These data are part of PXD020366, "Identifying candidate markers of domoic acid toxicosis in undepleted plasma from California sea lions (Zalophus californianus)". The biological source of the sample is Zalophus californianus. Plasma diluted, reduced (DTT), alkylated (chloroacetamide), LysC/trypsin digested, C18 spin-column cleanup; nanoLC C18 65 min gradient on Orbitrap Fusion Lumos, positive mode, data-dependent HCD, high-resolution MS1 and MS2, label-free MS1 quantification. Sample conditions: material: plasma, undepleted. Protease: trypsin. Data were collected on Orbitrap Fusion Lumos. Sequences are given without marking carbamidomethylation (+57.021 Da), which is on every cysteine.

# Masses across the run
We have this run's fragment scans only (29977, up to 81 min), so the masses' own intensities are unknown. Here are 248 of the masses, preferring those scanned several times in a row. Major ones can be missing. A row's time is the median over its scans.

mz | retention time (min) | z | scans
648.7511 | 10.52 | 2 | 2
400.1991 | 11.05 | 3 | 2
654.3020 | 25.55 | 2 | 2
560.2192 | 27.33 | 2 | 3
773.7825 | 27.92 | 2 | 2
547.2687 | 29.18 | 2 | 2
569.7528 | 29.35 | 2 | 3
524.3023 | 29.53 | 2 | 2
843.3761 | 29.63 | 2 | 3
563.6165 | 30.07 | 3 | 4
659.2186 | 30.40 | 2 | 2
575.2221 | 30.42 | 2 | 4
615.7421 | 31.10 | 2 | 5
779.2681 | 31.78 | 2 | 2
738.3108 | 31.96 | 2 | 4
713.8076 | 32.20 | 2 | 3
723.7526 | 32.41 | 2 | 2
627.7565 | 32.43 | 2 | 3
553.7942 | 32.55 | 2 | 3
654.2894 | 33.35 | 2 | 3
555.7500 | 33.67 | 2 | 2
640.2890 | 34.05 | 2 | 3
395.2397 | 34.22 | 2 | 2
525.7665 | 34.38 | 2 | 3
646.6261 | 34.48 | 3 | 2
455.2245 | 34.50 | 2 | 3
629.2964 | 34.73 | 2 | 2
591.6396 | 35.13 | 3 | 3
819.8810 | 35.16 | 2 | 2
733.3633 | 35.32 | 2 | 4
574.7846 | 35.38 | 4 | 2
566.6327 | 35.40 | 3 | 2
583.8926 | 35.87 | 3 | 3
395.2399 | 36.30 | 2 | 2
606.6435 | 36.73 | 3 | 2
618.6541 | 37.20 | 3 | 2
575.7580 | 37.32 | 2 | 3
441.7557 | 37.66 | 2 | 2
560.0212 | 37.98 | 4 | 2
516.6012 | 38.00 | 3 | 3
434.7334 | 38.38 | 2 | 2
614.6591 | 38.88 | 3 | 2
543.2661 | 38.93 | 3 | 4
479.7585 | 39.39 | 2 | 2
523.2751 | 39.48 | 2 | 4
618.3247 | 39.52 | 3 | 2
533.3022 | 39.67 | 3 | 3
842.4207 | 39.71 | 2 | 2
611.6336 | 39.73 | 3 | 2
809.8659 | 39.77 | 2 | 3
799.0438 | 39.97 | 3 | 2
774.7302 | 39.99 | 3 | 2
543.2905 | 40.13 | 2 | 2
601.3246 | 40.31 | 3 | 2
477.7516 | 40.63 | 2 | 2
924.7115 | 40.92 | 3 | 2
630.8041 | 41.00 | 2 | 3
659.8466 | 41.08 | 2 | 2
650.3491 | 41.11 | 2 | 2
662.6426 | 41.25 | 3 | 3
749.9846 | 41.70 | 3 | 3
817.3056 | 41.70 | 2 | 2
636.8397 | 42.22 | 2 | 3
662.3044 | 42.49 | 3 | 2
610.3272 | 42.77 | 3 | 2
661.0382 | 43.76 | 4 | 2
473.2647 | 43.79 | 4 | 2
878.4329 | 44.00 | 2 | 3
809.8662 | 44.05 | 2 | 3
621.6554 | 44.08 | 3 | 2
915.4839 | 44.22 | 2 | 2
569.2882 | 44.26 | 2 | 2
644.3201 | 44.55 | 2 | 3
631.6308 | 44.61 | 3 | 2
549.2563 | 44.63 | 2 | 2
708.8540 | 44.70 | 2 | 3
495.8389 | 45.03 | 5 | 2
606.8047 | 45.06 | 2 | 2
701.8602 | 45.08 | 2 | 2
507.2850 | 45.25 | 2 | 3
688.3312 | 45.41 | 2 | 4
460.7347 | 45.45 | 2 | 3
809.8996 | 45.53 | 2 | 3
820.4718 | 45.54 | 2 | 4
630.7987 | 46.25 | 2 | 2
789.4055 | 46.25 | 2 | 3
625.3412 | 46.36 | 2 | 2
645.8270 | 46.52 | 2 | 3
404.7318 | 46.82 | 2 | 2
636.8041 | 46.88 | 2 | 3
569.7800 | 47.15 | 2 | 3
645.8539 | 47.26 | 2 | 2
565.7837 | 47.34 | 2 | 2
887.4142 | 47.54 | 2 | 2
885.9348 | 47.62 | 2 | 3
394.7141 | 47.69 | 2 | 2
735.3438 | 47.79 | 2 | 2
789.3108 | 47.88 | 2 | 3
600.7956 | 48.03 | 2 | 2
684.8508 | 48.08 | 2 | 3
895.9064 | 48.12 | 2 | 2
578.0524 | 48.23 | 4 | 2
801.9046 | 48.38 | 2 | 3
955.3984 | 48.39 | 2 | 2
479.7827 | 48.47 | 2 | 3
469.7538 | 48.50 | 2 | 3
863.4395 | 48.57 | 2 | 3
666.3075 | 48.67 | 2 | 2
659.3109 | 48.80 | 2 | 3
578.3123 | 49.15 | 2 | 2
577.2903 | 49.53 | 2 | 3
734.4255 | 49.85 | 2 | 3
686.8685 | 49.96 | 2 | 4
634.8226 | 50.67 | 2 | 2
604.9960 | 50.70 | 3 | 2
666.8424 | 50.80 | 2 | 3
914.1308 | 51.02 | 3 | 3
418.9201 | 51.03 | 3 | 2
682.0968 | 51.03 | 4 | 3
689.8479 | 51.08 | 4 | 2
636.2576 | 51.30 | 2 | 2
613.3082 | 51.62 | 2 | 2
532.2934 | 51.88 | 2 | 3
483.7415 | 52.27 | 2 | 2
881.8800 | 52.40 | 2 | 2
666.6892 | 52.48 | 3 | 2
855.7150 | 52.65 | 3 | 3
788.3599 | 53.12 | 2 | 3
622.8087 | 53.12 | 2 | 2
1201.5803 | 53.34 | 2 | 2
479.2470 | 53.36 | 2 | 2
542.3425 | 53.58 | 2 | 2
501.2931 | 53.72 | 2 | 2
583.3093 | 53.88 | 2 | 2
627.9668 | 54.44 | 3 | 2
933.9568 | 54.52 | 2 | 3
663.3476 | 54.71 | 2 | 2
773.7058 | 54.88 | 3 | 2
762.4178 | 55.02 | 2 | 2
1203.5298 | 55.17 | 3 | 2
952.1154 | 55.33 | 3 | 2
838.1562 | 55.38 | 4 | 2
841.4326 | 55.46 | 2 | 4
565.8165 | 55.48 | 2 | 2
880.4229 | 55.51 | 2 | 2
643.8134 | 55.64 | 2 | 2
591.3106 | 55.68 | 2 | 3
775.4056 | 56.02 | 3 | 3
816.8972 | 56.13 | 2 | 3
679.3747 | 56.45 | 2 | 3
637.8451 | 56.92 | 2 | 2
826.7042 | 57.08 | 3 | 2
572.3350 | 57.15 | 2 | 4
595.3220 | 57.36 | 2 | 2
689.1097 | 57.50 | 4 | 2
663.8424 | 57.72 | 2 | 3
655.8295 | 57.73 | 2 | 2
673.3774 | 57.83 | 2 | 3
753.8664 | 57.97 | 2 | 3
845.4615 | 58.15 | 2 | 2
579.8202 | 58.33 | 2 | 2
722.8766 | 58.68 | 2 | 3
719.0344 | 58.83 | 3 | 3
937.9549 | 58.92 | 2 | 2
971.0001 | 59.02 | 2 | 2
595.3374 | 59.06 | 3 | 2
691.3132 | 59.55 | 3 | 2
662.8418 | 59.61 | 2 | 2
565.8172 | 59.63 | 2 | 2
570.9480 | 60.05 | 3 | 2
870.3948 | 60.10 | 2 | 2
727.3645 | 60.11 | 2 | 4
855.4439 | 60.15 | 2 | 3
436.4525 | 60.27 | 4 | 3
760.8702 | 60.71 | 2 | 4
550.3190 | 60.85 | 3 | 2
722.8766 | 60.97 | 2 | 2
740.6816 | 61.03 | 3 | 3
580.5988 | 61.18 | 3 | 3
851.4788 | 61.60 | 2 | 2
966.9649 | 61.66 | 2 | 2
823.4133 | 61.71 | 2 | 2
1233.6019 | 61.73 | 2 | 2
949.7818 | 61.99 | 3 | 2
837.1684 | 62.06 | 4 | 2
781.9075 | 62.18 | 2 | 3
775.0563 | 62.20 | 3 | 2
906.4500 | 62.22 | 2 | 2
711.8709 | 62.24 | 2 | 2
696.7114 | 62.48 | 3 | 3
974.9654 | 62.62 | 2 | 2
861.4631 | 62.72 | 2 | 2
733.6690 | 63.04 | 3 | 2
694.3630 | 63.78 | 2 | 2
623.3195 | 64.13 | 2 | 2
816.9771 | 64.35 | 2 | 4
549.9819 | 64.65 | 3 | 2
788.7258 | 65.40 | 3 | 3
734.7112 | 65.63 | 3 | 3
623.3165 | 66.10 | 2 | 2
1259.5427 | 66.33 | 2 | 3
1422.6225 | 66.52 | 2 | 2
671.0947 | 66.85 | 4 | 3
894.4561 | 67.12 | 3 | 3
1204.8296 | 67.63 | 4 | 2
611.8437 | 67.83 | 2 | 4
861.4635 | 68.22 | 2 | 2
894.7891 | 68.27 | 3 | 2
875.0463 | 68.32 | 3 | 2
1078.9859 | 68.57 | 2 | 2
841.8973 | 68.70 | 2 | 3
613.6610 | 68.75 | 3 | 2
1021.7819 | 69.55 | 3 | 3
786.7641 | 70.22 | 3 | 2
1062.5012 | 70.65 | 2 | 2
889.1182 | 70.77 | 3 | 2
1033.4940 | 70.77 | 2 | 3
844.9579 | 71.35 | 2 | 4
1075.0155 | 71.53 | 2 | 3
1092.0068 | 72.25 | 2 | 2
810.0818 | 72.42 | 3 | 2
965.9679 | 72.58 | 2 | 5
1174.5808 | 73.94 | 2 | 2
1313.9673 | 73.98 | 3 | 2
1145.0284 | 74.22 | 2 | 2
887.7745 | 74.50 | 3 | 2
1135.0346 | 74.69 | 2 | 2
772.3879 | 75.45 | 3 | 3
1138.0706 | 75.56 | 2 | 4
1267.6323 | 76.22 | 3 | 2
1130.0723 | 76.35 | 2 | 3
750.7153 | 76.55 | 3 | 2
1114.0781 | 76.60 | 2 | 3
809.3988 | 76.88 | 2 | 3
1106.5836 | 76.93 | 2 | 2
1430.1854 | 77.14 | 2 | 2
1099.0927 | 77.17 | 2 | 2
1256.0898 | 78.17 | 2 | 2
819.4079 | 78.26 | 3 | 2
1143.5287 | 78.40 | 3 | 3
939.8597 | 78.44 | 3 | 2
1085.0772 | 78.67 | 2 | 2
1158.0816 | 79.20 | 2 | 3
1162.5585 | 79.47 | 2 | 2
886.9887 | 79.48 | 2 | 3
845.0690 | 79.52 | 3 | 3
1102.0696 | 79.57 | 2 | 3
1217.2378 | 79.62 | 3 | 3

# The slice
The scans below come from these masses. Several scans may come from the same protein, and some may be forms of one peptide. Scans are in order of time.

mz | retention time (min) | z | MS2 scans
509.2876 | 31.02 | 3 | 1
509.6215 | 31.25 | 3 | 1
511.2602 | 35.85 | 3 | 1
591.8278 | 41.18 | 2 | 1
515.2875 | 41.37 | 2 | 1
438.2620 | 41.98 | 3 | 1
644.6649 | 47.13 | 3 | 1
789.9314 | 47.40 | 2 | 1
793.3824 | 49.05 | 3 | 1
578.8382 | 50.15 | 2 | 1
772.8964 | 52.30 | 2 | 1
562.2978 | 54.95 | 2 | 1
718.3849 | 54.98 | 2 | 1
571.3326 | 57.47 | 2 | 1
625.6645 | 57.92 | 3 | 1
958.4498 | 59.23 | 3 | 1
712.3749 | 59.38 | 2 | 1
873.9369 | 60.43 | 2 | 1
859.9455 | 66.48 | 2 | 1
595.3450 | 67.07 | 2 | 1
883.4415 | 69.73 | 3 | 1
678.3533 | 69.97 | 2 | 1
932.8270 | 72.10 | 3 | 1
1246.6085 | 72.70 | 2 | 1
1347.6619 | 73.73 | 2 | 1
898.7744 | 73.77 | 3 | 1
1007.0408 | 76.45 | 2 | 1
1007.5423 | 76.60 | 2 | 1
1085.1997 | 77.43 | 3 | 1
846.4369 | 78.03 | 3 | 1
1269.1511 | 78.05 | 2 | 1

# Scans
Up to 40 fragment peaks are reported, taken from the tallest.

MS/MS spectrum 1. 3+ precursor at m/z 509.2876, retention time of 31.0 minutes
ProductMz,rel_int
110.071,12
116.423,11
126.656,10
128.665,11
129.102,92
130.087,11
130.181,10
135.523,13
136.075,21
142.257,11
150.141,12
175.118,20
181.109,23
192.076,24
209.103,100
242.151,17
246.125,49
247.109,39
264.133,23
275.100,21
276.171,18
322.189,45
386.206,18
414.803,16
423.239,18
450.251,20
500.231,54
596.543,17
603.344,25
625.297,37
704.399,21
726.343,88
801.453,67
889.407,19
Peak annotations: y5 at 603.34, y6 +T at 704.40, y7 +P at 801.45, b2 +AH at 209.10, b3 +I at 322.19, b4 +Q at 450.25, y1-H2O at 129.10, y1-NH3 at 130.09, y3-NH3 at 386.21, a2 at 181.11, imm. H at 110.07
First choice: AHIQFKPTLSQQK
ID confidence: 0.99
Competing matches: none close

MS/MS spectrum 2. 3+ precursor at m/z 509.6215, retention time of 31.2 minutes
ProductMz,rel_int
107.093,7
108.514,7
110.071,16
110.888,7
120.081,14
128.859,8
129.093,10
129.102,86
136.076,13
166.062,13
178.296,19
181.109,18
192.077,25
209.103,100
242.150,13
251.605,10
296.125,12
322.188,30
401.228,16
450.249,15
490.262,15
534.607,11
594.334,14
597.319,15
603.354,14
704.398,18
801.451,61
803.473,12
Peak annotations: y4 at 490.26, y5 +L at 603.35, y6 +T at 704.40, y7 +P at 801.45, y7^2 at 401.23, b2 +AH at 209.10, b3 +I at 322.19, b4 +Q at 450.25, b5 +F at 597.32, y1-H2O at 129.10, y10-NH3^2 at 594.33, a2 at 181.11, int. IQ at 242.15, imm. H at 110.07, imm. F at 120.08
First choice: AHIQFKPTLSQQK selected as M+1
ID confidence: 0.99
Competing matches: none close

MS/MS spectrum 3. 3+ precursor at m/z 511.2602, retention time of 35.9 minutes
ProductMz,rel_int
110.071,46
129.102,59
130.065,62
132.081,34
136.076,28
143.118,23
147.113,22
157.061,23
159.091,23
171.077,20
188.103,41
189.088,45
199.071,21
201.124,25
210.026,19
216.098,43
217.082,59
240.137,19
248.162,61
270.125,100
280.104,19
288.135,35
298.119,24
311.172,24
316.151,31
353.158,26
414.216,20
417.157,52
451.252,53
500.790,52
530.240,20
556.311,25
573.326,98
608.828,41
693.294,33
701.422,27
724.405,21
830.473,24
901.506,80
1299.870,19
Peak annotations: y1 +K at 147.11, y2 +T at 248.16, y5 +PVE at 573.33, y6 +K at 701.42, y7 +E at 830.47, y8 +A at 901.51, y8^2 at 451.25, y9^2 +V at 500.79, y11^2 +SE at 608.83, y1-H2O at 129.10, y10-H2O^2 at 556.31, b2-H2O at 298.12, a2 at 288.14, int. SEV at 316.15, imm. W at 159.09
First choice: EWSEVAEKPVETK
ID confidence: 0.99
Competing matches: none close

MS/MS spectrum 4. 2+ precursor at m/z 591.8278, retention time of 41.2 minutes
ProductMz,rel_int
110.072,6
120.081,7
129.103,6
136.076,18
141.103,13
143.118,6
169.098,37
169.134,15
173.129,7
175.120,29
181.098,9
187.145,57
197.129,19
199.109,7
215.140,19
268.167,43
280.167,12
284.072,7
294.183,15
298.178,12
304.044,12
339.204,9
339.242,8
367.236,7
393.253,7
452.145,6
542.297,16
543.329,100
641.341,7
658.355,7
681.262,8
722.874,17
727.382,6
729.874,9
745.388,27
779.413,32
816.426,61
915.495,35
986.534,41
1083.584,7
Peak annotations: y1 +R at 175.12, y5 at 543.33, y6 +D at 658.36, y7 +S at 745.39, y8 +A at 816.43, y9 +V at 915.50, y10 +A at 986.53, y11 +P at 1083.58, y11^2 at 542.30, b2 +VP at 197.13, b3 +A at 268.17, b4 +V at 367.24, y7-H2O at 727.38, a2 at 169.13, a4 at 339.24, int. PA-CO at 141.10, int. PA at 169.10, int. IT-CO at 187.15, int. IT at 215.14, int. PAVA at 339.20
First choice: VPAVASDPITGR
ID confidence: 0.99
Competing matches: none close

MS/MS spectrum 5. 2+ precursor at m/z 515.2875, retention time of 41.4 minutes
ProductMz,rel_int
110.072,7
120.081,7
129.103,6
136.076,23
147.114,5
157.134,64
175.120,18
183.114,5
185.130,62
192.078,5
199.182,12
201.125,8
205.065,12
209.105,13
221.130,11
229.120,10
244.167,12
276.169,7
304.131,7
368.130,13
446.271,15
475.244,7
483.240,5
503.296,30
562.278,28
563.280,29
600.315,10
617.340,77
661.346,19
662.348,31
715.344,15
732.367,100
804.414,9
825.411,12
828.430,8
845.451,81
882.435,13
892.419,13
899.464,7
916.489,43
Peak annotations: y1 +R at 175.12, y2 +T at 276.17, y4 +GL at 446.27, y5 +G at 503.30, y6 +N at 617.34, y7 +D at 732.37, y8 +L at 845.45, y9 +A at 916.49, b2 +LA at 185.13, y6-NH3 at 600.32, y7-NH3 at 715.34, y8-NH3 at 828.43, y9-NH3 at 899.46, a2 at 157.13, int. LD-CO at 201.13, int. LD at 229.12
First choice: LALDNGGLTR
ID confidence: 0.99
Competing matches: none close
Looks chimeric with: M[Oxidation]GYVSGWGR (2+, m/z 514.74): b2 at 205.07, b3 at 368.13, y4 at 475.24, y5 at 562.28, y6 at 661.35

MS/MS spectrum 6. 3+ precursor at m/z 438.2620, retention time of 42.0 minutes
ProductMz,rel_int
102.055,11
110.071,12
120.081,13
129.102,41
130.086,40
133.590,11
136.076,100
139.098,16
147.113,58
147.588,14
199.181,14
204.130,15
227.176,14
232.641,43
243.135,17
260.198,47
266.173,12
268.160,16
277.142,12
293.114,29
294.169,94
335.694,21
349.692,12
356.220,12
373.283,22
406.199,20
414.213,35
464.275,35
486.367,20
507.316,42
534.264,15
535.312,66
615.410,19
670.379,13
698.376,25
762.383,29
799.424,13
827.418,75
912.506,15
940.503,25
Peak annotations: y1 +K at 147.11, y2 +L at 260.20, y3 +L at 373.28, y4 +L at 486.37, y5 +E at 615.41, b2 +RH at 294.17, b2^2 at 147.59, b3^2 +L at 204.13, b4 +G at 464.28, b4^2 at 232.64, b5 +A at 535.31, b5^2 at 268.16, b6 +Y at 698.38, b6^2 at 349.69, b7 +E at 827.42, b7^2 at 414.21, b8 +L at 940.50, y1-H2O at 129.10, y1-NH3 at 130.09, b2-NH3 at 277.14, a2 at 266.17, a5 at 507.32, a6 at 670.38, a7 at 799.42, a8 at 912.51, int. LL-CO at 199.18, int. LL at 227.18, int. EL at 243.14, int. YE at 293.11, int. ELL at 356.22, int. YEL at 406.20, imm. E at 102.06, imm. H at 110.07, imm. Y at 136.08
First choice: RHLGAYELLLK
ID confidence: 0.99
Competing matches: none close

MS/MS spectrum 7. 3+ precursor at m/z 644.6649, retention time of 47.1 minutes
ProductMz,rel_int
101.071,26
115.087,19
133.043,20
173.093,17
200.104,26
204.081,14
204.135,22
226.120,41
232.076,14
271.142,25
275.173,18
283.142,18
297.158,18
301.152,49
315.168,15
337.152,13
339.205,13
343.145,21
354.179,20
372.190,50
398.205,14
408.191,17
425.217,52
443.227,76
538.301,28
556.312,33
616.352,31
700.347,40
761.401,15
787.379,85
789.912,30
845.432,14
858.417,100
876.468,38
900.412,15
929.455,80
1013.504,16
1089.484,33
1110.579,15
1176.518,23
Peak annotations: y2 +GK at 204.14, y3 +A at 275.17, y6 +PLM at 616.35, y8 +PY at 876.47, y10 +PH at 1110.58, y14^2 at 761.40, y15^2 +G at 789.91, b3 +AGP at 226.12, b4 +Q at 354.18, y16-NH3^2 at 845.43, b4-NH3 at 337.15, a2 at 101.07, int. GPQ at 283.14, int. LNS-H2O at 297.16, int. LNS at 315.17
First choice: AGPQGPLNSPHPYPLMAGK
ID confidence: 0.99
Competing matches: none close

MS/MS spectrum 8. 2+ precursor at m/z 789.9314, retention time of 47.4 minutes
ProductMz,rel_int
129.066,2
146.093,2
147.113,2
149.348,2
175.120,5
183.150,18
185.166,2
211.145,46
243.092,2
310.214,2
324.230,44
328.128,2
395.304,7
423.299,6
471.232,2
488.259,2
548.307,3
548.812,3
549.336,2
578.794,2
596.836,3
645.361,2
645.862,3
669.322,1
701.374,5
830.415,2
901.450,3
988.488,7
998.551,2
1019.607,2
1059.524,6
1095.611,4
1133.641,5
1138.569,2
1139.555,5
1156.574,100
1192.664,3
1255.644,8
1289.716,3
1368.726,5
Peak annotations: y1 +R at 175.12, y4 +NQA at 488.26, y6 +NV at 701.37, y7 +E at 830.42, y8 +A at 901.45, y9 +S at 988.49, y10 +A at 1059.52, y11 +P at 1156.57, y11^2 at 578.79, y12 +V at 1255.64, y13 +L at 1368.73, b2 +PL at 211.15, b3 +L at 324.23, b4 +V at 423.30, y4-NH3 at 471.23, y11-H2O at 1138.57, y11-NH3 at 1139.56, a2 at 183.15, a4 at 395.30, int. LVP at 310.21
First choice: PLLVPASAENVNQAR
ID confidence: 0.99
Competing matches: none close

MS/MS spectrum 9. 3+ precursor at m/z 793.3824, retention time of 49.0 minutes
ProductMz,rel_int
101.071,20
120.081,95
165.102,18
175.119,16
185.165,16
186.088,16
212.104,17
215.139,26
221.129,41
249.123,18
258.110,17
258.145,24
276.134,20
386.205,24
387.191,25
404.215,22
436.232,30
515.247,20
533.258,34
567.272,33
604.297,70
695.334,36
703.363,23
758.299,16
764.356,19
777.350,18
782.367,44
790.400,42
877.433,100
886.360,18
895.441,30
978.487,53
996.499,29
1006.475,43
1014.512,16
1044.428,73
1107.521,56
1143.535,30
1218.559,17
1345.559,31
Peak annotations: y3 +QEK at 404.22, y4 +E at 533.26, y5 +A at 604.30, y6 +V at 703.36, y7 +S at 790.40, y8 +S at 877.43, y9 +E at 1006.48, y10 +T at 1107.52, b2 +GQ at 186.09, b4 +LH at 436.23, b5 +M at 567.27, b6 +Q at 695.33, b7 +S at 782.37, b8 +I at 895.44, b9 +T at 996.50, y2-H2O at 258.15, y3-H2O at 386.21, y3-NH3 at 387.19, y4-H2O at 515.25, y11-NH3 at 1218.56, b7-H2O at 764.36, b9-H2O at 978.49, int. IT at 215.14, int. TF-CO at 221.13, int. TF at 249.12, int. EQ at 258.11, int. FQ at 276.13, imm. Q at 101.07, imm. F at 120.08
First choice: GQLHMQSITFQTESSVAEQEK
ID confidence: 0.99
Competing matches: none close
Looks chimeric with: LESDVSAQMEYCR (2+, m/z 794.34): y1 at 175.12, y5 at 758.30, y6 at 886.36, y8 at 1044.43, y11 at 1345.56

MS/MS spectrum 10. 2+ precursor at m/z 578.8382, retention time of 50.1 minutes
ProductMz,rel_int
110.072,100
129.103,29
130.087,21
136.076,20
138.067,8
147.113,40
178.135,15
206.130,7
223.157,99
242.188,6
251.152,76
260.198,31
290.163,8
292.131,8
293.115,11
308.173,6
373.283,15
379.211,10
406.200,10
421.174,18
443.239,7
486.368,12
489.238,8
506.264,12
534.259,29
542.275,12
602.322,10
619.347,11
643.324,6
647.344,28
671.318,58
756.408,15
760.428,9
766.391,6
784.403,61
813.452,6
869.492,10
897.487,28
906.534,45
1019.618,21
Compared with scan 6, this peptide measures about 156.10 Da lighter. The peaks in common include scan 6's y1, y2, y3 and y4. Moved by the same mass: that scan's b4 to 308.17 (b3 here), b5 to 379.21 (b4 here), b6 to 542.28 (b5 here), b7 to 671.32 (b6 here), b8 to 784.40 (b7 here).
Peak annotations: y1 +K at 147.11, y2 +L at 260.20, y3 +L at 373.28, y4 +L at 486.37, y8 at 906.53, y9 +L at 1019.62, b2 +HL at 251.15, b3 +G at 308.17, b4 +A at 379.21, b5 +Y at 542.28, b6 +E at 671.32, b7 +L at 784.40, b8 +L at 897.49, y1-H2O at 129.10, y1-NH3 at 130.09, y2-H2O at 242.19, b3-H2O at 290.16, b7-H2O at 766.39, a2 at 223.16, a6 at 643.32, a7 at 756.41, a8 at 869.49, int. GAY at 292.13, int. YE at 293.12, int. YEL at 406.20, int. GAYE at 421.17, imm. H at 110.07, imm. Y at 136.08
First choice: HLGAYELLLK
ID confidence: 0.99
Competing matches: none close

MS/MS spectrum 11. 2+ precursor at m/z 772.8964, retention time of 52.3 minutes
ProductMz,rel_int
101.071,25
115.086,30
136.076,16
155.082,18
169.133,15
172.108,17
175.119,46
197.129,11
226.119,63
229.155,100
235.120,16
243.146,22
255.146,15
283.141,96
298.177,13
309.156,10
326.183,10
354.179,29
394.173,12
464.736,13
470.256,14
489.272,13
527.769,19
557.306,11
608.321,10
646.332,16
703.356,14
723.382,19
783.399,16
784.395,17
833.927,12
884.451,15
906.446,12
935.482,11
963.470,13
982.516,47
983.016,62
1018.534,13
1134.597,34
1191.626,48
Compared with scan 7, this peptide measures about 387.19 Da lighter. Shared peaks include scan 7's b3 and b4. Moved by the same mass: scan 7's y6 to 229.16 (y2 here), y8 to 489.27 (y4 here), y10 to 723.38 (y6 here).
Peak annotations: y2 +PL at 229.16, y4 +PY at 489.27, y6 +PH at 723.38, y10 at 1134.60, y11 +G at 1191.63, b3 +AGP at 226.12, b4 +Q at 354.18, y8-H2O at 906.45, b5-NH3 at 394.17, a2 at 101.07, a4 at 326.18, int. GPQ at 283.14, int. PLNSPH at 646.33, imm. Y at 136.08
First choice: AGPQGPLNSPHPYPL
ID confidence: 0.90
Competing matches: none close

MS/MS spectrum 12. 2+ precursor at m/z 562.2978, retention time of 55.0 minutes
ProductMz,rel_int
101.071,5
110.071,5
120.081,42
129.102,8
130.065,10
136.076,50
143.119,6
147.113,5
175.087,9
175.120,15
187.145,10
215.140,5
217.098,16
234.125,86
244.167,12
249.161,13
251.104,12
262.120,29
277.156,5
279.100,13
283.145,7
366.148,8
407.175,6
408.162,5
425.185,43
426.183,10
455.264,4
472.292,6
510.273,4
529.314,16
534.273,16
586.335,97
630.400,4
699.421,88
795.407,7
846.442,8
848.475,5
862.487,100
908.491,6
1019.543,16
Peak annotations: y1 +R at 175.12, y4 +PLS at 472.29, y5 +G at 529.31, y6 +G at 586.34, y7 +L at 699.42, y8 +Y at 862.49, b2 +NF at 262.12, b3 +Y at 425.19, y4-NH3 at 455.26, b3-H2O at 407.18, b3-NH3 at 408.16, a2 at 234.13, int. YL-CO at 249.16, int. YL at 277.16, imm. F at 120.08, imm. Y at 136.08
First choice: NFYLGGPLSR
ID confidence: 0.99
Competing matches: none close

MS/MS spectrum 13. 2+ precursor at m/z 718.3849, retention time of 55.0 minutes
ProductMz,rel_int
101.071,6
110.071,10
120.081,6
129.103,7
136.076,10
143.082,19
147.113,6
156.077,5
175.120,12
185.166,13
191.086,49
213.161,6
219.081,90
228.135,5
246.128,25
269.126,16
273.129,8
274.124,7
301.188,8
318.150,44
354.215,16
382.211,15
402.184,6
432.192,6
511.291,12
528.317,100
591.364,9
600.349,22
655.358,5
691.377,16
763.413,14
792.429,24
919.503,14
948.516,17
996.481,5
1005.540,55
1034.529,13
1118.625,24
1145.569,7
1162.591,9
Peak annotations: y1 +K at 147.11, y5 at 528.32, y6 +Y at 691.38, y7 +T at 792.43, y9 +GV at 948.52, y10 +G at 1005.54, y11 +I at 1118.63, b2 +SM at 219.08, b3 +V at 318.15, y1-H2O at 129.10, y5-NH3 at 511.29, y12-H2O^2 at 600.35, a2 at 191.09, int. VI-CO at 185.17, int. VI at 213.16, int. NI at 228.14, int. PGN at 269.13, int. PGNI at 382.21, int. YPGN at 432.19, imm. Y at 136.08
First choice: SMVIGGVTYPGNIK
ID confidence: 0.99
Competing matches: none close

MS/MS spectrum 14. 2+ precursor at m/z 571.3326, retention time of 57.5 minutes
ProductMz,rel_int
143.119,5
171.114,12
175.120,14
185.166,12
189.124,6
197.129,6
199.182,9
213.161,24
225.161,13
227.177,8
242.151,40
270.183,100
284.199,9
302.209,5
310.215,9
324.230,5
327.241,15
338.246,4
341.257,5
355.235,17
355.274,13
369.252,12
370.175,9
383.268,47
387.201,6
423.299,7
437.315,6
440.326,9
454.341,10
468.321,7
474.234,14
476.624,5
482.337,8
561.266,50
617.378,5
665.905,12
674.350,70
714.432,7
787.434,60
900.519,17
Peak annotations: y1 +R at 175.12, y3 +PD at 387.20, y4 +S at 474.23, y5 +S at 561.27, y6 +L at 674.35, y7 +L at 787.43, y8 +L at 900.52, b3 +AGL at 242.15, b4 +L at 355.24, b5 +L at 468.32, y3-NH3 at 370.18, a4 at 327.24, a5 at 440.33, int. GL-CO at 143.12, int. GL at 171.11, int. LL-CO at 199.18, int. LL at 227.18, int. GLL at 284.20
First choice: AGLLLLSSPDR
ID confidence: 0.99
Competing matches: none close

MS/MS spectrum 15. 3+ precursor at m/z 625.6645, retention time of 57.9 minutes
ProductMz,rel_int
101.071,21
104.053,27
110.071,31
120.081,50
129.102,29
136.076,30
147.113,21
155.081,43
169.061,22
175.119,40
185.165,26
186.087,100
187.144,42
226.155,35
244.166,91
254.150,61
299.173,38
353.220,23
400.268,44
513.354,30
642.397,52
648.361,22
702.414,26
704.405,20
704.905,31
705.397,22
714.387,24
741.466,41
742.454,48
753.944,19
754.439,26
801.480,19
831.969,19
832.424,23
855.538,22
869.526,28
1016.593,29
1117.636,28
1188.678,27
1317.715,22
Peak annotations: y1 +R at 175.12, y3 +PK at 400.27, y4 +L at 513.35, y5 +E at 642.40, y6 +V at 741.47, y7 +Q at 869.53, y8 +F at 1016.59, y9 +T at 1117.64, y10 +A at 1188.68, y11 +E at 1317.72, b2 +AN at 186.09, b3 +I at 299.17, y12-H2O^2 at 714.39, b2-NH3 at 169.06, int. PK at 226.16, imm. Q at 101.07, imm. M at 104.05, imm. F at 120.08
First choice: ANIMQEATFQVELPKR
ID confidence: 0.99
Competing matches: none close

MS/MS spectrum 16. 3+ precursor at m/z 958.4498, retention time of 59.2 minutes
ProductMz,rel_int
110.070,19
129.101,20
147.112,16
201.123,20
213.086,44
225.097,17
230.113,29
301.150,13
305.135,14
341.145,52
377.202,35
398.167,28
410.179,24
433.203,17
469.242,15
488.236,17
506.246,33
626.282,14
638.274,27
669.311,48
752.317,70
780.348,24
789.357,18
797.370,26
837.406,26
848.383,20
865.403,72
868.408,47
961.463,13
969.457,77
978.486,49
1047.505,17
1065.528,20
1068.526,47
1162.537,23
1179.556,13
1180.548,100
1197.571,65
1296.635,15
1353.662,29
Peak annotations: y1 +K at 147.11, y3 +TE at 377.20, y4 +E at 506.25, y5 +Y at 669.31, y6 +Q at 797.37, y7 +A at 868.41, y8 +T at 969.46, y9 +V at 1068.53, y10 +E at 1197.57, y11 +V at 1296.64, y12 +G at 1353.66, b2 +HS at 225.10, b4 +QG at 410.18, b6 +PM at 638.27, b7 +N at 752.32, b8 +L at 865.40, b8^2 at 433.20, b9 +L at 978.49, b10 +S at 1065.53, b11 +D at 1180.55, b15^2 at 789.36, y1-H2O at 129.10, y4-H2O at 488.24, y6-NH3 at 780.35, y10-H2O at 1179.56, b8-NH3 at 848.38, b9-NH3 at 961.46, b10-H2O at 1047.51, b11-H2O at 1162.54, a8 at 837.41, int. LS at 201.12, int. DP at 213.09, int. TAQ at 301.15, int. PDQ at 341.15, int. PDQG at 398.17, int. PDQGVE at 626.28, imm. H at 110.07
First choice: HSQGPMNLLSDPDQGVEVTAQYETEK
ID confidence: 0.99
Competing matches: none close

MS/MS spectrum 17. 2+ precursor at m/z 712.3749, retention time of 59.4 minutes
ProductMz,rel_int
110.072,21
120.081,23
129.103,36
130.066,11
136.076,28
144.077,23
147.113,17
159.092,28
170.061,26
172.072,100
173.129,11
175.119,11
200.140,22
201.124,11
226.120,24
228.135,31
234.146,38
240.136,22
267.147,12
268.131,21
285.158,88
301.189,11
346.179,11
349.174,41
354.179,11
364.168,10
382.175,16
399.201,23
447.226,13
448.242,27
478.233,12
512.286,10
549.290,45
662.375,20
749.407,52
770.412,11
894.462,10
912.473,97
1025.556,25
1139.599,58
Peak annotations: y1 +K at 147.11, y2 +S at 234.15, y3 +D at 349.17, y4 +V at 448.24, y5 +T at 549.29, y6 +L at 662.38, y7 +S at 749.41, y8 +Y at 912.47, y9 +I at 1025.56, y10 +N at 1139.60, b2 +NG at 172.07, b3 +I at 285.16, b4 +N at 399.20, b5 +I at 512.29, y1-H2O at 129.10, y8-H2O at 894.46, b3-H2O at 267.15, b3-NH3 at 268.13, b4-NH3 at 382.18, a2 at 144.08, int. SL-CO at 173.13, int. IN-CO at 200.14, int. SL at 201.12, int. IN at 228.14, int. NIYS at 478.23, imm. Y at 136.08
First choice: NGINIYSLTVDSK
ID confidence: 0.99
Competing matches: none close

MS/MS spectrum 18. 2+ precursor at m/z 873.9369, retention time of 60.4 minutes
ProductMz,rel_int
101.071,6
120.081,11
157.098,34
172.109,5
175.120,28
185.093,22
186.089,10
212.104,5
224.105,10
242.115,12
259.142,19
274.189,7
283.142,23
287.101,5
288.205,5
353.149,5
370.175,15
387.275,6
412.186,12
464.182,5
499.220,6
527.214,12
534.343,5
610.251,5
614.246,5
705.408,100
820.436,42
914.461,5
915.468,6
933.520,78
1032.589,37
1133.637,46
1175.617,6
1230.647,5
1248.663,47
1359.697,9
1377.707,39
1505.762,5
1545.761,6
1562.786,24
Peak annotations: y1 +R at 175.12, y2 +V at 274.19, y3 +I at 387.28, y4 +F at 534.34, y6 +GN at 705.41, y7 +D at 820.44, y8 +L at 933.52, y9 +V at 1032.59, y10 +T at 1133.64, y11 +D at 1248.66, y12 +E at 1377.71, y13 +Q at 1505.76, y14 +G at 1562.79, b2 +SP at 185.09, b3 +G at 242.12, b4 +Q at 370.18, b5 +E at 499.22, b6 +D at 614.25, y11-H2O at 1230.65, y12-H2O at 1359.70, y14-NH3 at 1545.76, b3-H2O at 224.11, b4-NH3 at 353.15, a2 at 157.10, int. GQ at 186.09, int. PGQ at 283.14, int. DGN at 287.10, int. PGQE at 412.19, int. PGQED at 527.21, imm. Q at 101.07, imm. F at 120.08
First choice: SPGQEDTVLDGNFIVR
ID confidence: 0.99
Competing matches: none close

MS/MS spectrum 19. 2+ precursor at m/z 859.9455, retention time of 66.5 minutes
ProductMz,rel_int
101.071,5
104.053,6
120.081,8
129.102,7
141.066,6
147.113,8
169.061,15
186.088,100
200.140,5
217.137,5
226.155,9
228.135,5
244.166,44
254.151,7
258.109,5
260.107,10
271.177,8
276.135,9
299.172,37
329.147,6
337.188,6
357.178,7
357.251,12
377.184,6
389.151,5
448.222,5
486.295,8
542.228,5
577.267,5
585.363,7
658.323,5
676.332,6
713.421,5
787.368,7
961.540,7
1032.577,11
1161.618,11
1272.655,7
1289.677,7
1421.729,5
Relative to scan 15, this peptide measures about 156.10 Da lighter. Shared peaks include that scan's b2 and b3. Shifted by that mass: that scan's y3 to 244.17 (y2 here), y4 to 357.25 (y3 here), y5 to 486.30 (y4 here), y6 to 585.36 (y5 here), y7 to 713.42 (y6 here).
Peak annotations: y1 +K at 147.11, y2 +P at 244.17, y3 +L at 357.25, y4 +E at 486.30, y5 +V at 585.36, y6 +Q at 713.42, y8 +TF at 961.54, y9 +A at 1032.58, y10 +E at 1161.62, y11 +Q at 1289.68, b2 +AN at 186.09, b3 +I at 299.17, y1-H2O at 129.10, y2-H2O at 226.16, y11-NH3 at 1272.66, b2-NH3 at 169.06, a3 at 271.18, int. NI-CO at 200.14, int. NI at 228.14, int. QE at 258.11, int. MQ at 260.11, int. FQ at 276.14, int. QEA at 329.15, int. QVE at 357.18, int. TFQ at 377.18, int. MQE at 389.15, int. ATFQ at 448.22, imm. Q at 101.07, imm. M at 104.05, imm. F at 120.08
First choice: ANIMQEATFQVELPK
ID confidence: 0.99
Competing matches: none close

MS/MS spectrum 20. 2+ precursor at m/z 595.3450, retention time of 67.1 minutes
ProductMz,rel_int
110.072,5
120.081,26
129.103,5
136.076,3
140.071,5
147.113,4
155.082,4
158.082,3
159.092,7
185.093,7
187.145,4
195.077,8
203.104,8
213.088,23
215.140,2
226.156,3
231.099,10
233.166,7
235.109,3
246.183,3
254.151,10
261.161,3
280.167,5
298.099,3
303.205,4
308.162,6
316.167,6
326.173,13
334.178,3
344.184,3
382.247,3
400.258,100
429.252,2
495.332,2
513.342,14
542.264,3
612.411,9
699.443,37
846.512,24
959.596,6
Peak annotations: y1 +K at 147.11, y2 +V at 246.18, y3 +G at 303.21, y4 +P at 400.26, y5 +I at 513.34, y6 +V at 612.41, y7 +S at 699.44, y8 +F at 846.51, y9 +L at 959.60, b2 +ET at 231.10, b3 +L at 344.18, y1-H2O at 129.10, y4-H2O at 382.25, b2-H2O at 213.09, b3-H2O at 326.17, a2 at 203.10, int. PG at 155.08, int. TL-CO at 187.15, int. TL at 215.14, int. LF-CO at 233.17, int. FS at 235.11, int. PGV at 254.15, int. LF at 261.16, int. FSV-H2O at 316.17, int. FSV at 334.18, imm. F at 120.08
First choice: ETLFSVIPGVK
ID confidence: 0.99
Competing matches: none close

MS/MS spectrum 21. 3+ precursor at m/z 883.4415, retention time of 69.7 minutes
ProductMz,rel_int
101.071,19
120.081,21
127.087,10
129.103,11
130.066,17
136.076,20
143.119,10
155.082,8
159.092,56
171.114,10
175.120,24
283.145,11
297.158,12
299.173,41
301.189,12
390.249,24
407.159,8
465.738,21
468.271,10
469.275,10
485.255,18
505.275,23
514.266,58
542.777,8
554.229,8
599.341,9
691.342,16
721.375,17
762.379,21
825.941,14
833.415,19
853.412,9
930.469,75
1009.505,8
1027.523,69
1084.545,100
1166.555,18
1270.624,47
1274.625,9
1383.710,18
Peak annotations: y1 +R at 175.12, y3 +SK at 390.25, y4 +D at 505.28, y6 +AD at 691.34, y7 +A at 762.38, y8 +A at 833.42, y9 +P at 930.47, y9^2 at 465.74, y10 +P at 1027.52, y10^2 at 514.27, y11 +G at 1084.55, y11^2 at 542.78, y12 +W at 1270.62, y13 +L at 1383.71, b11 at 1166.56, y10-H2O at 1009.51, b4-H2O at 297.16, a2 at 129.10, int. GP-CO at 127.09, int. LG-CO at 143.12, int. GP at 155.08, int. LG at 171.11, int. LGQ at 299.17, int. YQD at 407.16, int. FYQD at 554.23, imm. Q at 101.07, imm. F at 120.08, imm. Y at 136.08, imm. W at 159.09
First choice: VGGTLGQFYQDVLWGPPAAADDSKR
ID confidence: 0.99
Competing matches: none close

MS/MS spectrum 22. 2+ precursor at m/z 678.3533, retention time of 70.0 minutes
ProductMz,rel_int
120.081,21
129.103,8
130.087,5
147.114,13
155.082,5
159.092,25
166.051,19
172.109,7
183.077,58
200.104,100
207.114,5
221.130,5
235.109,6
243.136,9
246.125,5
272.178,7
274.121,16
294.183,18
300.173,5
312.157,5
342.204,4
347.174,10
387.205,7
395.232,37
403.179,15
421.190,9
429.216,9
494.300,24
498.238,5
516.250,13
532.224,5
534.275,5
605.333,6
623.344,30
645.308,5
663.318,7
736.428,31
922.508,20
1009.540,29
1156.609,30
Peak annotations: y1 +K at 147.11, y2 +F at 294.18, y3 +T at 395.23, y4 +V at 494.30, y5 +E at 623.34, y6 +I at 736.43, y7 +W at 922.51, y8 +S at 1009.54, y9 +F at 1156.61, b2 +AQ at 200.10, b3 +F at 347.17, y1-H2O at 129.10, y1-NH3 at 130.09, y5-H2O at 605.33, b2-NH3 at 183.08, a2 at 172.11, int. FS-CO at 207.11, int. FS at 235.11, int. IE at 243.14, int. SW-CO at 246.13, int. WI-CO at 272.18, int. SW at 274.12, int. WI at 300.17, int. IEV at 342.20, int. SWI at 387.21, int. FSW-H2O at 403.18, int. FSW at 421.19, int. WIE at 429.22, int. SWIE at 516.25, int. FSWI at 534.28, imm. F at 120.08, imm. W at 159.09
First choice: AQFSWIEVTFK
ID confidence: 0.99
Competing matches: none close

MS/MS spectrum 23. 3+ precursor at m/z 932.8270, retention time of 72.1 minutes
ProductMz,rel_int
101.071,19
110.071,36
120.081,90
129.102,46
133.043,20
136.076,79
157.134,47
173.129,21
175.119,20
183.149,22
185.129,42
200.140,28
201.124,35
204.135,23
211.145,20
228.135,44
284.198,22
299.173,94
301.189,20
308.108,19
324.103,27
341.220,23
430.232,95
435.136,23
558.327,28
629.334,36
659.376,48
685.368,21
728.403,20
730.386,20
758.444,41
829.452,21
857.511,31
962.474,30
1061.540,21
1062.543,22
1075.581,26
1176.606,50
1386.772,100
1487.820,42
Peak annotations: y2 +GK at 204.14, y4 +PE at 430.23, y5 +K at 558.33, y6 +T at 659.38, y7 +V at 758.44, y8 +V at 857.51, y10 +SM at 1075.58, y13 +PLT at 1386.77, y14 +T at 1487.82, b2 +AL at 185.13, b3 +N at 299.17, y1-H2O at 129.10, a2 at 157.13, int. LS-CO at 173.13, int. PL-CO at 183.15, int. LN-CO at 200.14, int. LS at 201.12, int. PL at 211.15, int. LN at 228.14, int. CF at 308.11, int. YC at 324.10, int. LNL at 341.22, int. PLTSMV at 629.33, imm. Q at 101.07, imm. F at 120.08, imm. C(cam) at 133.04, imm. Y at 136.08
First choice: ALNLSLQYCFVTPLTSMVVTKPEGK
ID confidence: 0.99
Competing matches: none close

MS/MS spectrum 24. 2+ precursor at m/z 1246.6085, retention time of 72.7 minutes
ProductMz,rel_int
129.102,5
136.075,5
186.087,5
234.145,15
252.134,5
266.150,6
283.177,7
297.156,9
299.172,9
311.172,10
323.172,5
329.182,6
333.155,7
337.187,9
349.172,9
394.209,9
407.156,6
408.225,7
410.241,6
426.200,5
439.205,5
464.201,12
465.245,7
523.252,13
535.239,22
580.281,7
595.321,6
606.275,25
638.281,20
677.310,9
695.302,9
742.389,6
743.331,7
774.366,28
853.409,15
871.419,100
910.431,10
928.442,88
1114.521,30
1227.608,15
Against scan 21, this peptide measures about 156.10 Da lighter. Moved by the same mass: scan 21's y3 to 234.15 (y2 here), y4 to 349.17 (y3 here), y6 to 535.24 (y5 here), y7 to 606.28 (y6 here), y8 to 677.31 (y7 here).
Peak annotations: y2 +SK at 234.15, y3 +D at 349.17, y4 +D at 464.20, y5 +A at 535.24, y6 +A at 606.28, y7 +A at 677.31, y8 +P at 774.37, y9 +P at 871.42, y10 +G at 928.44, y11 +W at 1114.52, y12 +L at 1227.61, y9-H2O at 853.41, y10-H2O at 910.43, b4-H2O at 297.16, b5-H2O at 410.24, b7-H2O at 595.32, b8-H2O at 742.39, a2 at 129.10, int. GQ at 186.09, int. GPP at 252.13, int. PPA at 266.15, int. LGQ at 299.17, int. PAAA at 311.17, int. GPPA at 323.17, int. GGTL at 329.18, int. GQF at 333.16, int. PPAA at 337.19, int. YQD at 407.16, int. PPAAA at 408.23, int. PAAAD at 426.20, int. PPAAAD at 523.25, imm. Y at 136.08
First choice: VGGTLGQFYQDVLWGPPAAADDSK
ID confidence: 0.90
Competing matches: none close

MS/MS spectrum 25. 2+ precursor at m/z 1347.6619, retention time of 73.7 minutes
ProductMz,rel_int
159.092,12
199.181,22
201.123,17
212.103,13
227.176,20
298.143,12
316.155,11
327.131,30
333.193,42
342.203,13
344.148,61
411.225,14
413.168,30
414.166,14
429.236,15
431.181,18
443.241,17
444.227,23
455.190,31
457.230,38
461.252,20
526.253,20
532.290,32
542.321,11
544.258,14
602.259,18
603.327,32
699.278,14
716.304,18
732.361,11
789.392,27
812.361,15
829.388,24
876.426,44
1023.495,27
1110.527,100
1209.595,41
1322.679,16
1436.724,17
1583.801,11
Peak annotations: y2 +WK at 333.19, y3 +Q at 461.25, y4 +A at 532.29, y5 +A at 603.33, y7 +GE at 789.39, y8 +S at 876.43, y9 +F at 1023.50, y10 +S at 1110.53, y11 +V at 1209.60, y12 +L at 1322.68, y13 +N at 1436.72, y14 +F at 1583.80, b2 +IL at 227.18, b3 +D at 342.20, b4 +D at 457.23, y3-H2O at 443.24, y3-NH3 at 444.23, a2 at 199.18, a4 at 429.24, int. LS at 201.12, int. PN at 212.10, int. PND at 327.13, int. LDD at 344.15, int. SPND at 414.17, int. DDLS at 431.18, int. PNDQ at 455.19, int. PNDQF at 602.26, int. PNDQFN at 716.30, imm. W at 159.09
First choice: ILDDLSPNDQFNLVSFSGEAAQWK
ID confidence: 0.98
Competing matches: none close

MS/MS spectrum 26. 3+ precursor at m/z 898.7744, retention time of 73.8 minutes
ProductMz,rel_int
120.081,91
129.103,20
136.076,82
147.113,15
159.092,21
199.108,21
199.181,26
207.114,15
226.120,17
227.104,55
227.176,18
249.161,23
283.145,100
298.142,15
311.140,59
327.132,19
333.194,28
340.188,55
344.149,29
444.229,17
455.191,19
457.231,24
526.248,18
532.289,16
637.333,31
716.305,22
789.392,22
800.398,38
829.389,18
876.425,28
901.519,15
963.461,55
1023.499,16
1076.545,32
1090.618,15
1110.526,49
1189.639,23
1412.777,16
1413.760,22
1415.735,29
Same neutral mass as scan 25, in a different charge state and at about the same time. Shared peaks include that scan's b2, b4, y2, y4, y7, y8, y9 and y10.
Peak annotations: y1 +K at 147.11, y2 +W at 333.19, y4 +AQ at 532.29, y7 +GEA at 789.39, y8 +S at 876.43, y9 +F at 1023.50, y10 +S at 1110.53, b2 +IL at 227.18, b4 +DD at 457.23, y1-H2O at 129.10, y3-NH3 at 444.23, a2 at 199.18, int. PND at 327.13, int. LDD at 344.15, int. PNDQ at 455.19, int. PNDQFN at 716.31, imm. F at 120.08, imm. W at 159.09
First choice: ILDDLSPNDQFNLVSFSGEAAQWK
ID confidence: 0.90
Competing matches: none close

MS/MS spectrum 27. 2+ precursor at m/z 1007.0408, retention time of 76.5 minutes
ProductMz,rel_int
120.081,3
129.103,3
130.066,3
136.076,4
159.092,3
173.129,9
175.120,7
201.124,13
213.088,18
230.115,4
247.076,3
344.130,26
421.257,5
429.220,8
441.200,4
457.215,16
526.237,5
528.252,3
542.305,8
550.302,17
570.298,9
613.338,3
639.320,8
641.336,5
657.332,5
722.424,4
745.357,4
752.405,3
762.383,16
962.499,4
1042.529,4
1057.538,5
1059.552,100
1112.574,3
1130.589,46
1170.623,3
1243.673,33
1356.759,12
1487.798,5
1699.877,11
Peak annotations: y1 +R at 175.12, y3 +VF at 421.26, y4 +E at 550.30, y6 +PD at 762.38, y8 +SI at 962.50, y9 +P at 1059.55, y10 +A at 1130.59, y11 +L at 1243.67, y12 +L at 1356.76, y13 +M at 1487.80, y15 +PD at 1699.88, b2 +SL at 201.12, b6 at 657.33, y6-NH3 at 745.36, y9-NH3 at 1042.53, y10-H2O at 1112.57, y11-H2O^2 at 613.34, b6-H2O at 639.32, b7-H2O at 752.41, a2 at 173.13, int. PD at 213.09, int. DM at 247.08, int. PDM at 344.13, int. PDEV at 441.20, int. LPDM at 457.22, int. PDMLL at 570.30, int. PDMLLA at 641.34, imm. F at 120.08
First choice: SLLPDMLLAPSIPDEVFR
ID confidence: 0.99
Competing matches: none close

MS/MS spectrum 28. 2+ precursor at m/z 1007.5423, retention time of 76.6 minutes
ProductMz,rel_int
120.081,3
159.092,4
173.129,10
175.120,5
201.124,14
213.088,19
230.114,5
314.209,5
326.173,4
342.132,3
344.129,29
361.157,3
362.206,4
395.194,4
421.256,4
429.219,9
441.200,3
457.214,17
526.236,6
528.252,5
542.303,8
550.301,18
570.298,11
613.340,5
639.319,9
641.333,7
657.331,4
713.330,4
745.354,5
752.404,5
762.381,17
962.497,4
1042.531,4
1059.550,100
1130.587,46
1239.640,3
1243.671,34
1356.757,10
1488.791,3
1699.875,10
Peak annotations: y1 +R at 175.12, y3 +VF at 421.26, y4 +E at 550.30, y6 +PD at 762.38, y8 +SI at 962.50, y9 +P at 1059.55, y10 +A at 1130.59, y11 +L at 1243.67, y12 +L at 1356.76, y15 +PDM at 1699.88, b2 +SL at 201.12, b3 +L at 314.21, b6 +PDM at 657.33, y6-NH3 at 745.35, y9-NH3 at 1042.53, y11-H2O^2 at 613.34, b6-H2O at 639.32, b7-H2O at 752.40, a2 at 173.13, int. PD at 213.09, int. LPD at 326.17, int. PDE at 342.13, int. PDM at 344.13, int. PDEV at 441.20, int. LPDM at 457.21, int. PDMLL at 570.30, int. PDMLLA at 641.33, imm. F at 120.08
First choice: SLLPDMLLAPSIPDEVFR selected as M+1
ID confidence: 0.99
Competing matches: none close

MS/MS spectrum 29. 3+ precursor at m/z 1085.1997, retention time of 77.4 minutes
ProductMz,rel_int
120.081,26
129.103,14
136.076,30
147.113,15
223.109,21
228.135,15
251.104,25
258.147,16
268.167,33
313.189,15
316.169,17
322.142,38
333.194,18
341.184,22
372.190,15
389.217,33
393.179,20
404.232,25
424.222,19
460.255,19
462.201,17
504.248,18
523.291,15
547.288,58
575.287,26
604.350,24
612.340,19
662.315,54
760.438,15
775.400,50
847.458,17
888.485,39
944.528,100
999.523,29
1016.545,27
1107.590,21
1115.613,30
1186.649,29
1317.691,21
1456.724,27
Peak annotations: y1 +K at 147.11, y3 +NQ at 389.22, y4 +A at 460.26, y5 +S at 547.29, y6 +D at 662.32, y7 +L at 775.40, y8 +L at 888.49, y9 +Q at 1016.55, y10 +V at 1115.61, y11 +A at 1186.65, y12 +M at 1317.69, b2 +SY at 251.10, b3 +A at 322.14, b4 +A at 393.18, y1-H2O at 129.10, y2-NH3 at 258.15, y3-NH3 at 372.19, y9-NH3 at 999.52, b5-H2O at 462.20, b6-H2O at 575.29, a2 at 223.11, int. NI at 228.14, int. AML at 316.17, imm. Y at 136.08
First choice: SYAASIQTQGGTNINDAMLMAVQLLDSANQK
ID confidence: 0.90
Competing matches: none close

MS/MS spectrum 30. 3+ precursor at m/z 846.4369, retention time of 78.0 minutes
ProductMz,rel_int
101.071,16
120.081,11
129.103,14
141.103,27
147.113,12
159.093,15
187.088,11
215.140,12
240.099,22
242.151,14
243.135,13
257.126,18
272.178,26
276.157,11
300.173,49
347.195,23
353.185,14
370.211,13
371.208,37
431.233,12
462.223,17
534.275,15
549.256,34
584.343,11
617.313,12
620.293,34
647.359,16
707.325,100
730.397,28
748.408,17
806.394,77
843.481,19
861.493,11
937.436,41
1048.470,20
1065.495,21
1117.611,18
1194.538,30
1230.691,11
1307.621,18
Peak annotations: y1 +K at 147.11, y2 +E at 276.16, y3 +A at 347.20, y4 +D at 462.22, y5 +S at 549.26, y6 +A at 620.29, y7 +S at 707.33, y8 +V at 806.39, y9 +M at 937.44, y10 +Q at 1065.50, y11 +E at 1194.54, y12 +L at 1307.62, b2 +LW at 300.17, b3 +A at 371.21, b4 +Y at 534.28, b5 +L at 647.36, b6 +T at 748.41, b7 +I at 861.49, b9 +QQ at 1117.61, b10 +L at 1230.69, y1-H2O at 129.10, y10-NH3 at 1048.47, b6-H2O at 730.40, b7-H2O at 843.48, a2 at 272.18, int. LT at 215.14, int. IQ at 242.15, int. LE at 243.14, int. QQ at 257.13, int. IQQ at 370.21, imm. Q at 101.07, imm. W at 159.09
First choice: LWAYLTIQQLLEQMVSASDAEK
ID confidence: 0.99
Competing matches: none close

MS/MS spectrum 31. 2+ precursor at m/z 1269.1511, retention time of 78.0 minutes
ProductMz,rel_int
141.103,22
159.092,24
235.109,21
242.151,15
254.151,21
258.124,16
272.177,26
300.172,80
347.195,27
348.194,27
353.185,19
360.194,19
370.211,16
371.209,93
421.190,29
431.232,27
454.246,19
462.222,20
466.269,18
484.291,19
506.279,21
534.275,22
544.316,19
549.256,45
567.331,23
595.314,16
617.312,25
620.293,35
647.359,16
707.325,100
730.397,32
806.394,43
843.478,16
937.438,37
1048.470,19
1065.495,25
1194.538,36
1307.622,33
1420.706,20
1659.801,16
Same neutral mass as scan 30, at another charge and at about the same time. Shared peaks include that scan's y5, y6, y7, y8, y9, y10, y11 and y12.
Peak annotations: y3 +AEK at 347.20, y4 +D at 462.22, y5 +S at 549.26, y6 +A at 620.29, y7 +S at 707.33, y8 +V at 806.39, y9 +M at 937.44, y10 +Q at 1065.50, y11 +E at 1194.54, y12 +L at 1307.62, y13 +L at 1420.71, b2 +LW at 300.17, b3 +A at 371.21, b4 +Y at 534.28, b5 +L at 647.36, y10-NH3 at 1048.47, y15-NH3 at 1659.80, b6-H2O at 730.40, b7-H2O at 843.48, a2 at 272.18, a4 at 506.28, int. AY at 235.11, int. IQ at 242.15, int. WA at 258.12, int. AYL at 348.19, int. IQQ at 370.21, int. WAY at 421.19, imm. W at 159.09
First choice: LWAYLTIQQLLEQMVSASDAEK
ID confidence: 0.99
Competing matches: none close

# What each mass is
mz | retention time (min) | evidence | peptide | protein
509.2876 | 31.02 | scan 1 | AHIQFKPTLSQQK | ITIH4
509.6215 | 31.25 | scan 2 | AHIQFKPTLSQQK selected as M+1 | ITIH4
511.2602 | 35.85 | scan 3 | EWSEVAEKPVETK | ITIH4
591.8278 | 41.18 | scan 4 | VPAVASDPITGR | ITIH4
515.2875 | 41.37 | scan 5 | LALDNGGLTR | ITIH4
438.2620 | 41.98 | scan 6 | RHLGAYELLLK | ITIH4
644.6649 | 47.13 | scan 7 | AGPQGPLNSPHPYPLMAGK | ITIH4
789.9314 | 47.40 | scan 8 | PLLVPASAENVNQAR | ITIH4
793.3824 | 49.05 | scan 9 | GQLHMQSITFQTESSVAEQEK | ITIH4
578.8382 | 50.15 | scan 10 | HLGAYELLLK | ITIH4
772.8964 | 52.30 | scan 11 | AGPQGPLNSPHPYPL | ITIH4
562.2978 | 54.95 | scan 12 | NFYLGGPLSR | ITIH4
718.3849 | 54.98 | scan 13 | SMVIGGVTYPGNIK | ITIH4
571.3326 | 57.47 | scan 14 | AGLLLLSSPDR | ITIH4
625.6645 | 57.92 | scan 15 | ANIMQEATFQVELPKR | ITIH4
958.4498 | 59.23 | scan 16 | HSQGPMNLLSDPDQGVEVTAQYETEK | ITIH4
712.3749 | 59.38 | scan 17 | NGINIYSLTVDSK | ITIH4
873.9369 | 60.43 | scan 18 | SPGQEDTVLDGNFIVR | ITIH4
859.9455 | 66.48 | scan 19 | ANIMQEATFQVELPK | ITIH4
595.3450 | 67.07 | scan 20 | ETLFSVIPGVK | ITIH4
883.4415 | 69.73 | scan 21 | VGGTLGQFYQDVLWGPPAAADDSKR | ITIH4
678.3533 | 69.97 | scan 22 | AQFSWIEVTFK | ITIH4
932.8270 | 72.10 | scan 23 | ALNLSLQYCFVTPLTSMVVTKPEGK | ITIH4
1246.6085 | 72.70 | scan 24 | VGGTLGQFYQDVLWGPPAAADDSK | ITIH4
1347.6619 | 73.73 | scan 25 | ILDDLSPNDQFNLVSFSGEAAQWK | ITIH4
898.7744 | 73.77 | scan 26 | ILDDLSPNDQFNLVSFSGEAAQWK | ITIH4
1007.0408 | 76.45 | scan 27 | SLLPDMLLAPSIPDEVFR | ITIH4
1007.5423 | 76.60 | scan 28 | SLLPDMLLAPSIPDEVFR selected as M+1 | ITIH4
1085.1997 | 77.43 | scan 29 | SYAASIQTQGGTNINDAMLMAVQLLDSANQK | ITIH4
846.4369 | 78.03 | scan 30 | LWAYLTIQQLLEQMVSASDAEK | ITIH4
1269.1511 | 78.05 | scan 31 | LWAYLTIQQLLEQMVSASDAEK | ITIH4

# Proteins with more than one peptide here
- Scans 1, 2, 3, 4, 5, 6, 7, 8, 9, 10, 11, 12, 13, 14, 15, 16, 17, 18, 19, 20, 21, 22, 23, 24, 25, 26, 27, 28, 29, 30 and 31: 27 peptides of Inter-alpha-trypsin inhibitor heavy chain H4 isoform X1 (ITIH4, A0A6J2C4Q0). These scans cover residues 31-43, 61-76, 83-96, 152-162, 211-239, 299-368, 428-437, 510-530, 546-567, 574-611, 616-625, 651-687, 701-712, 792-828, 856-866, 872-882 and 911-935 of its 970 residues.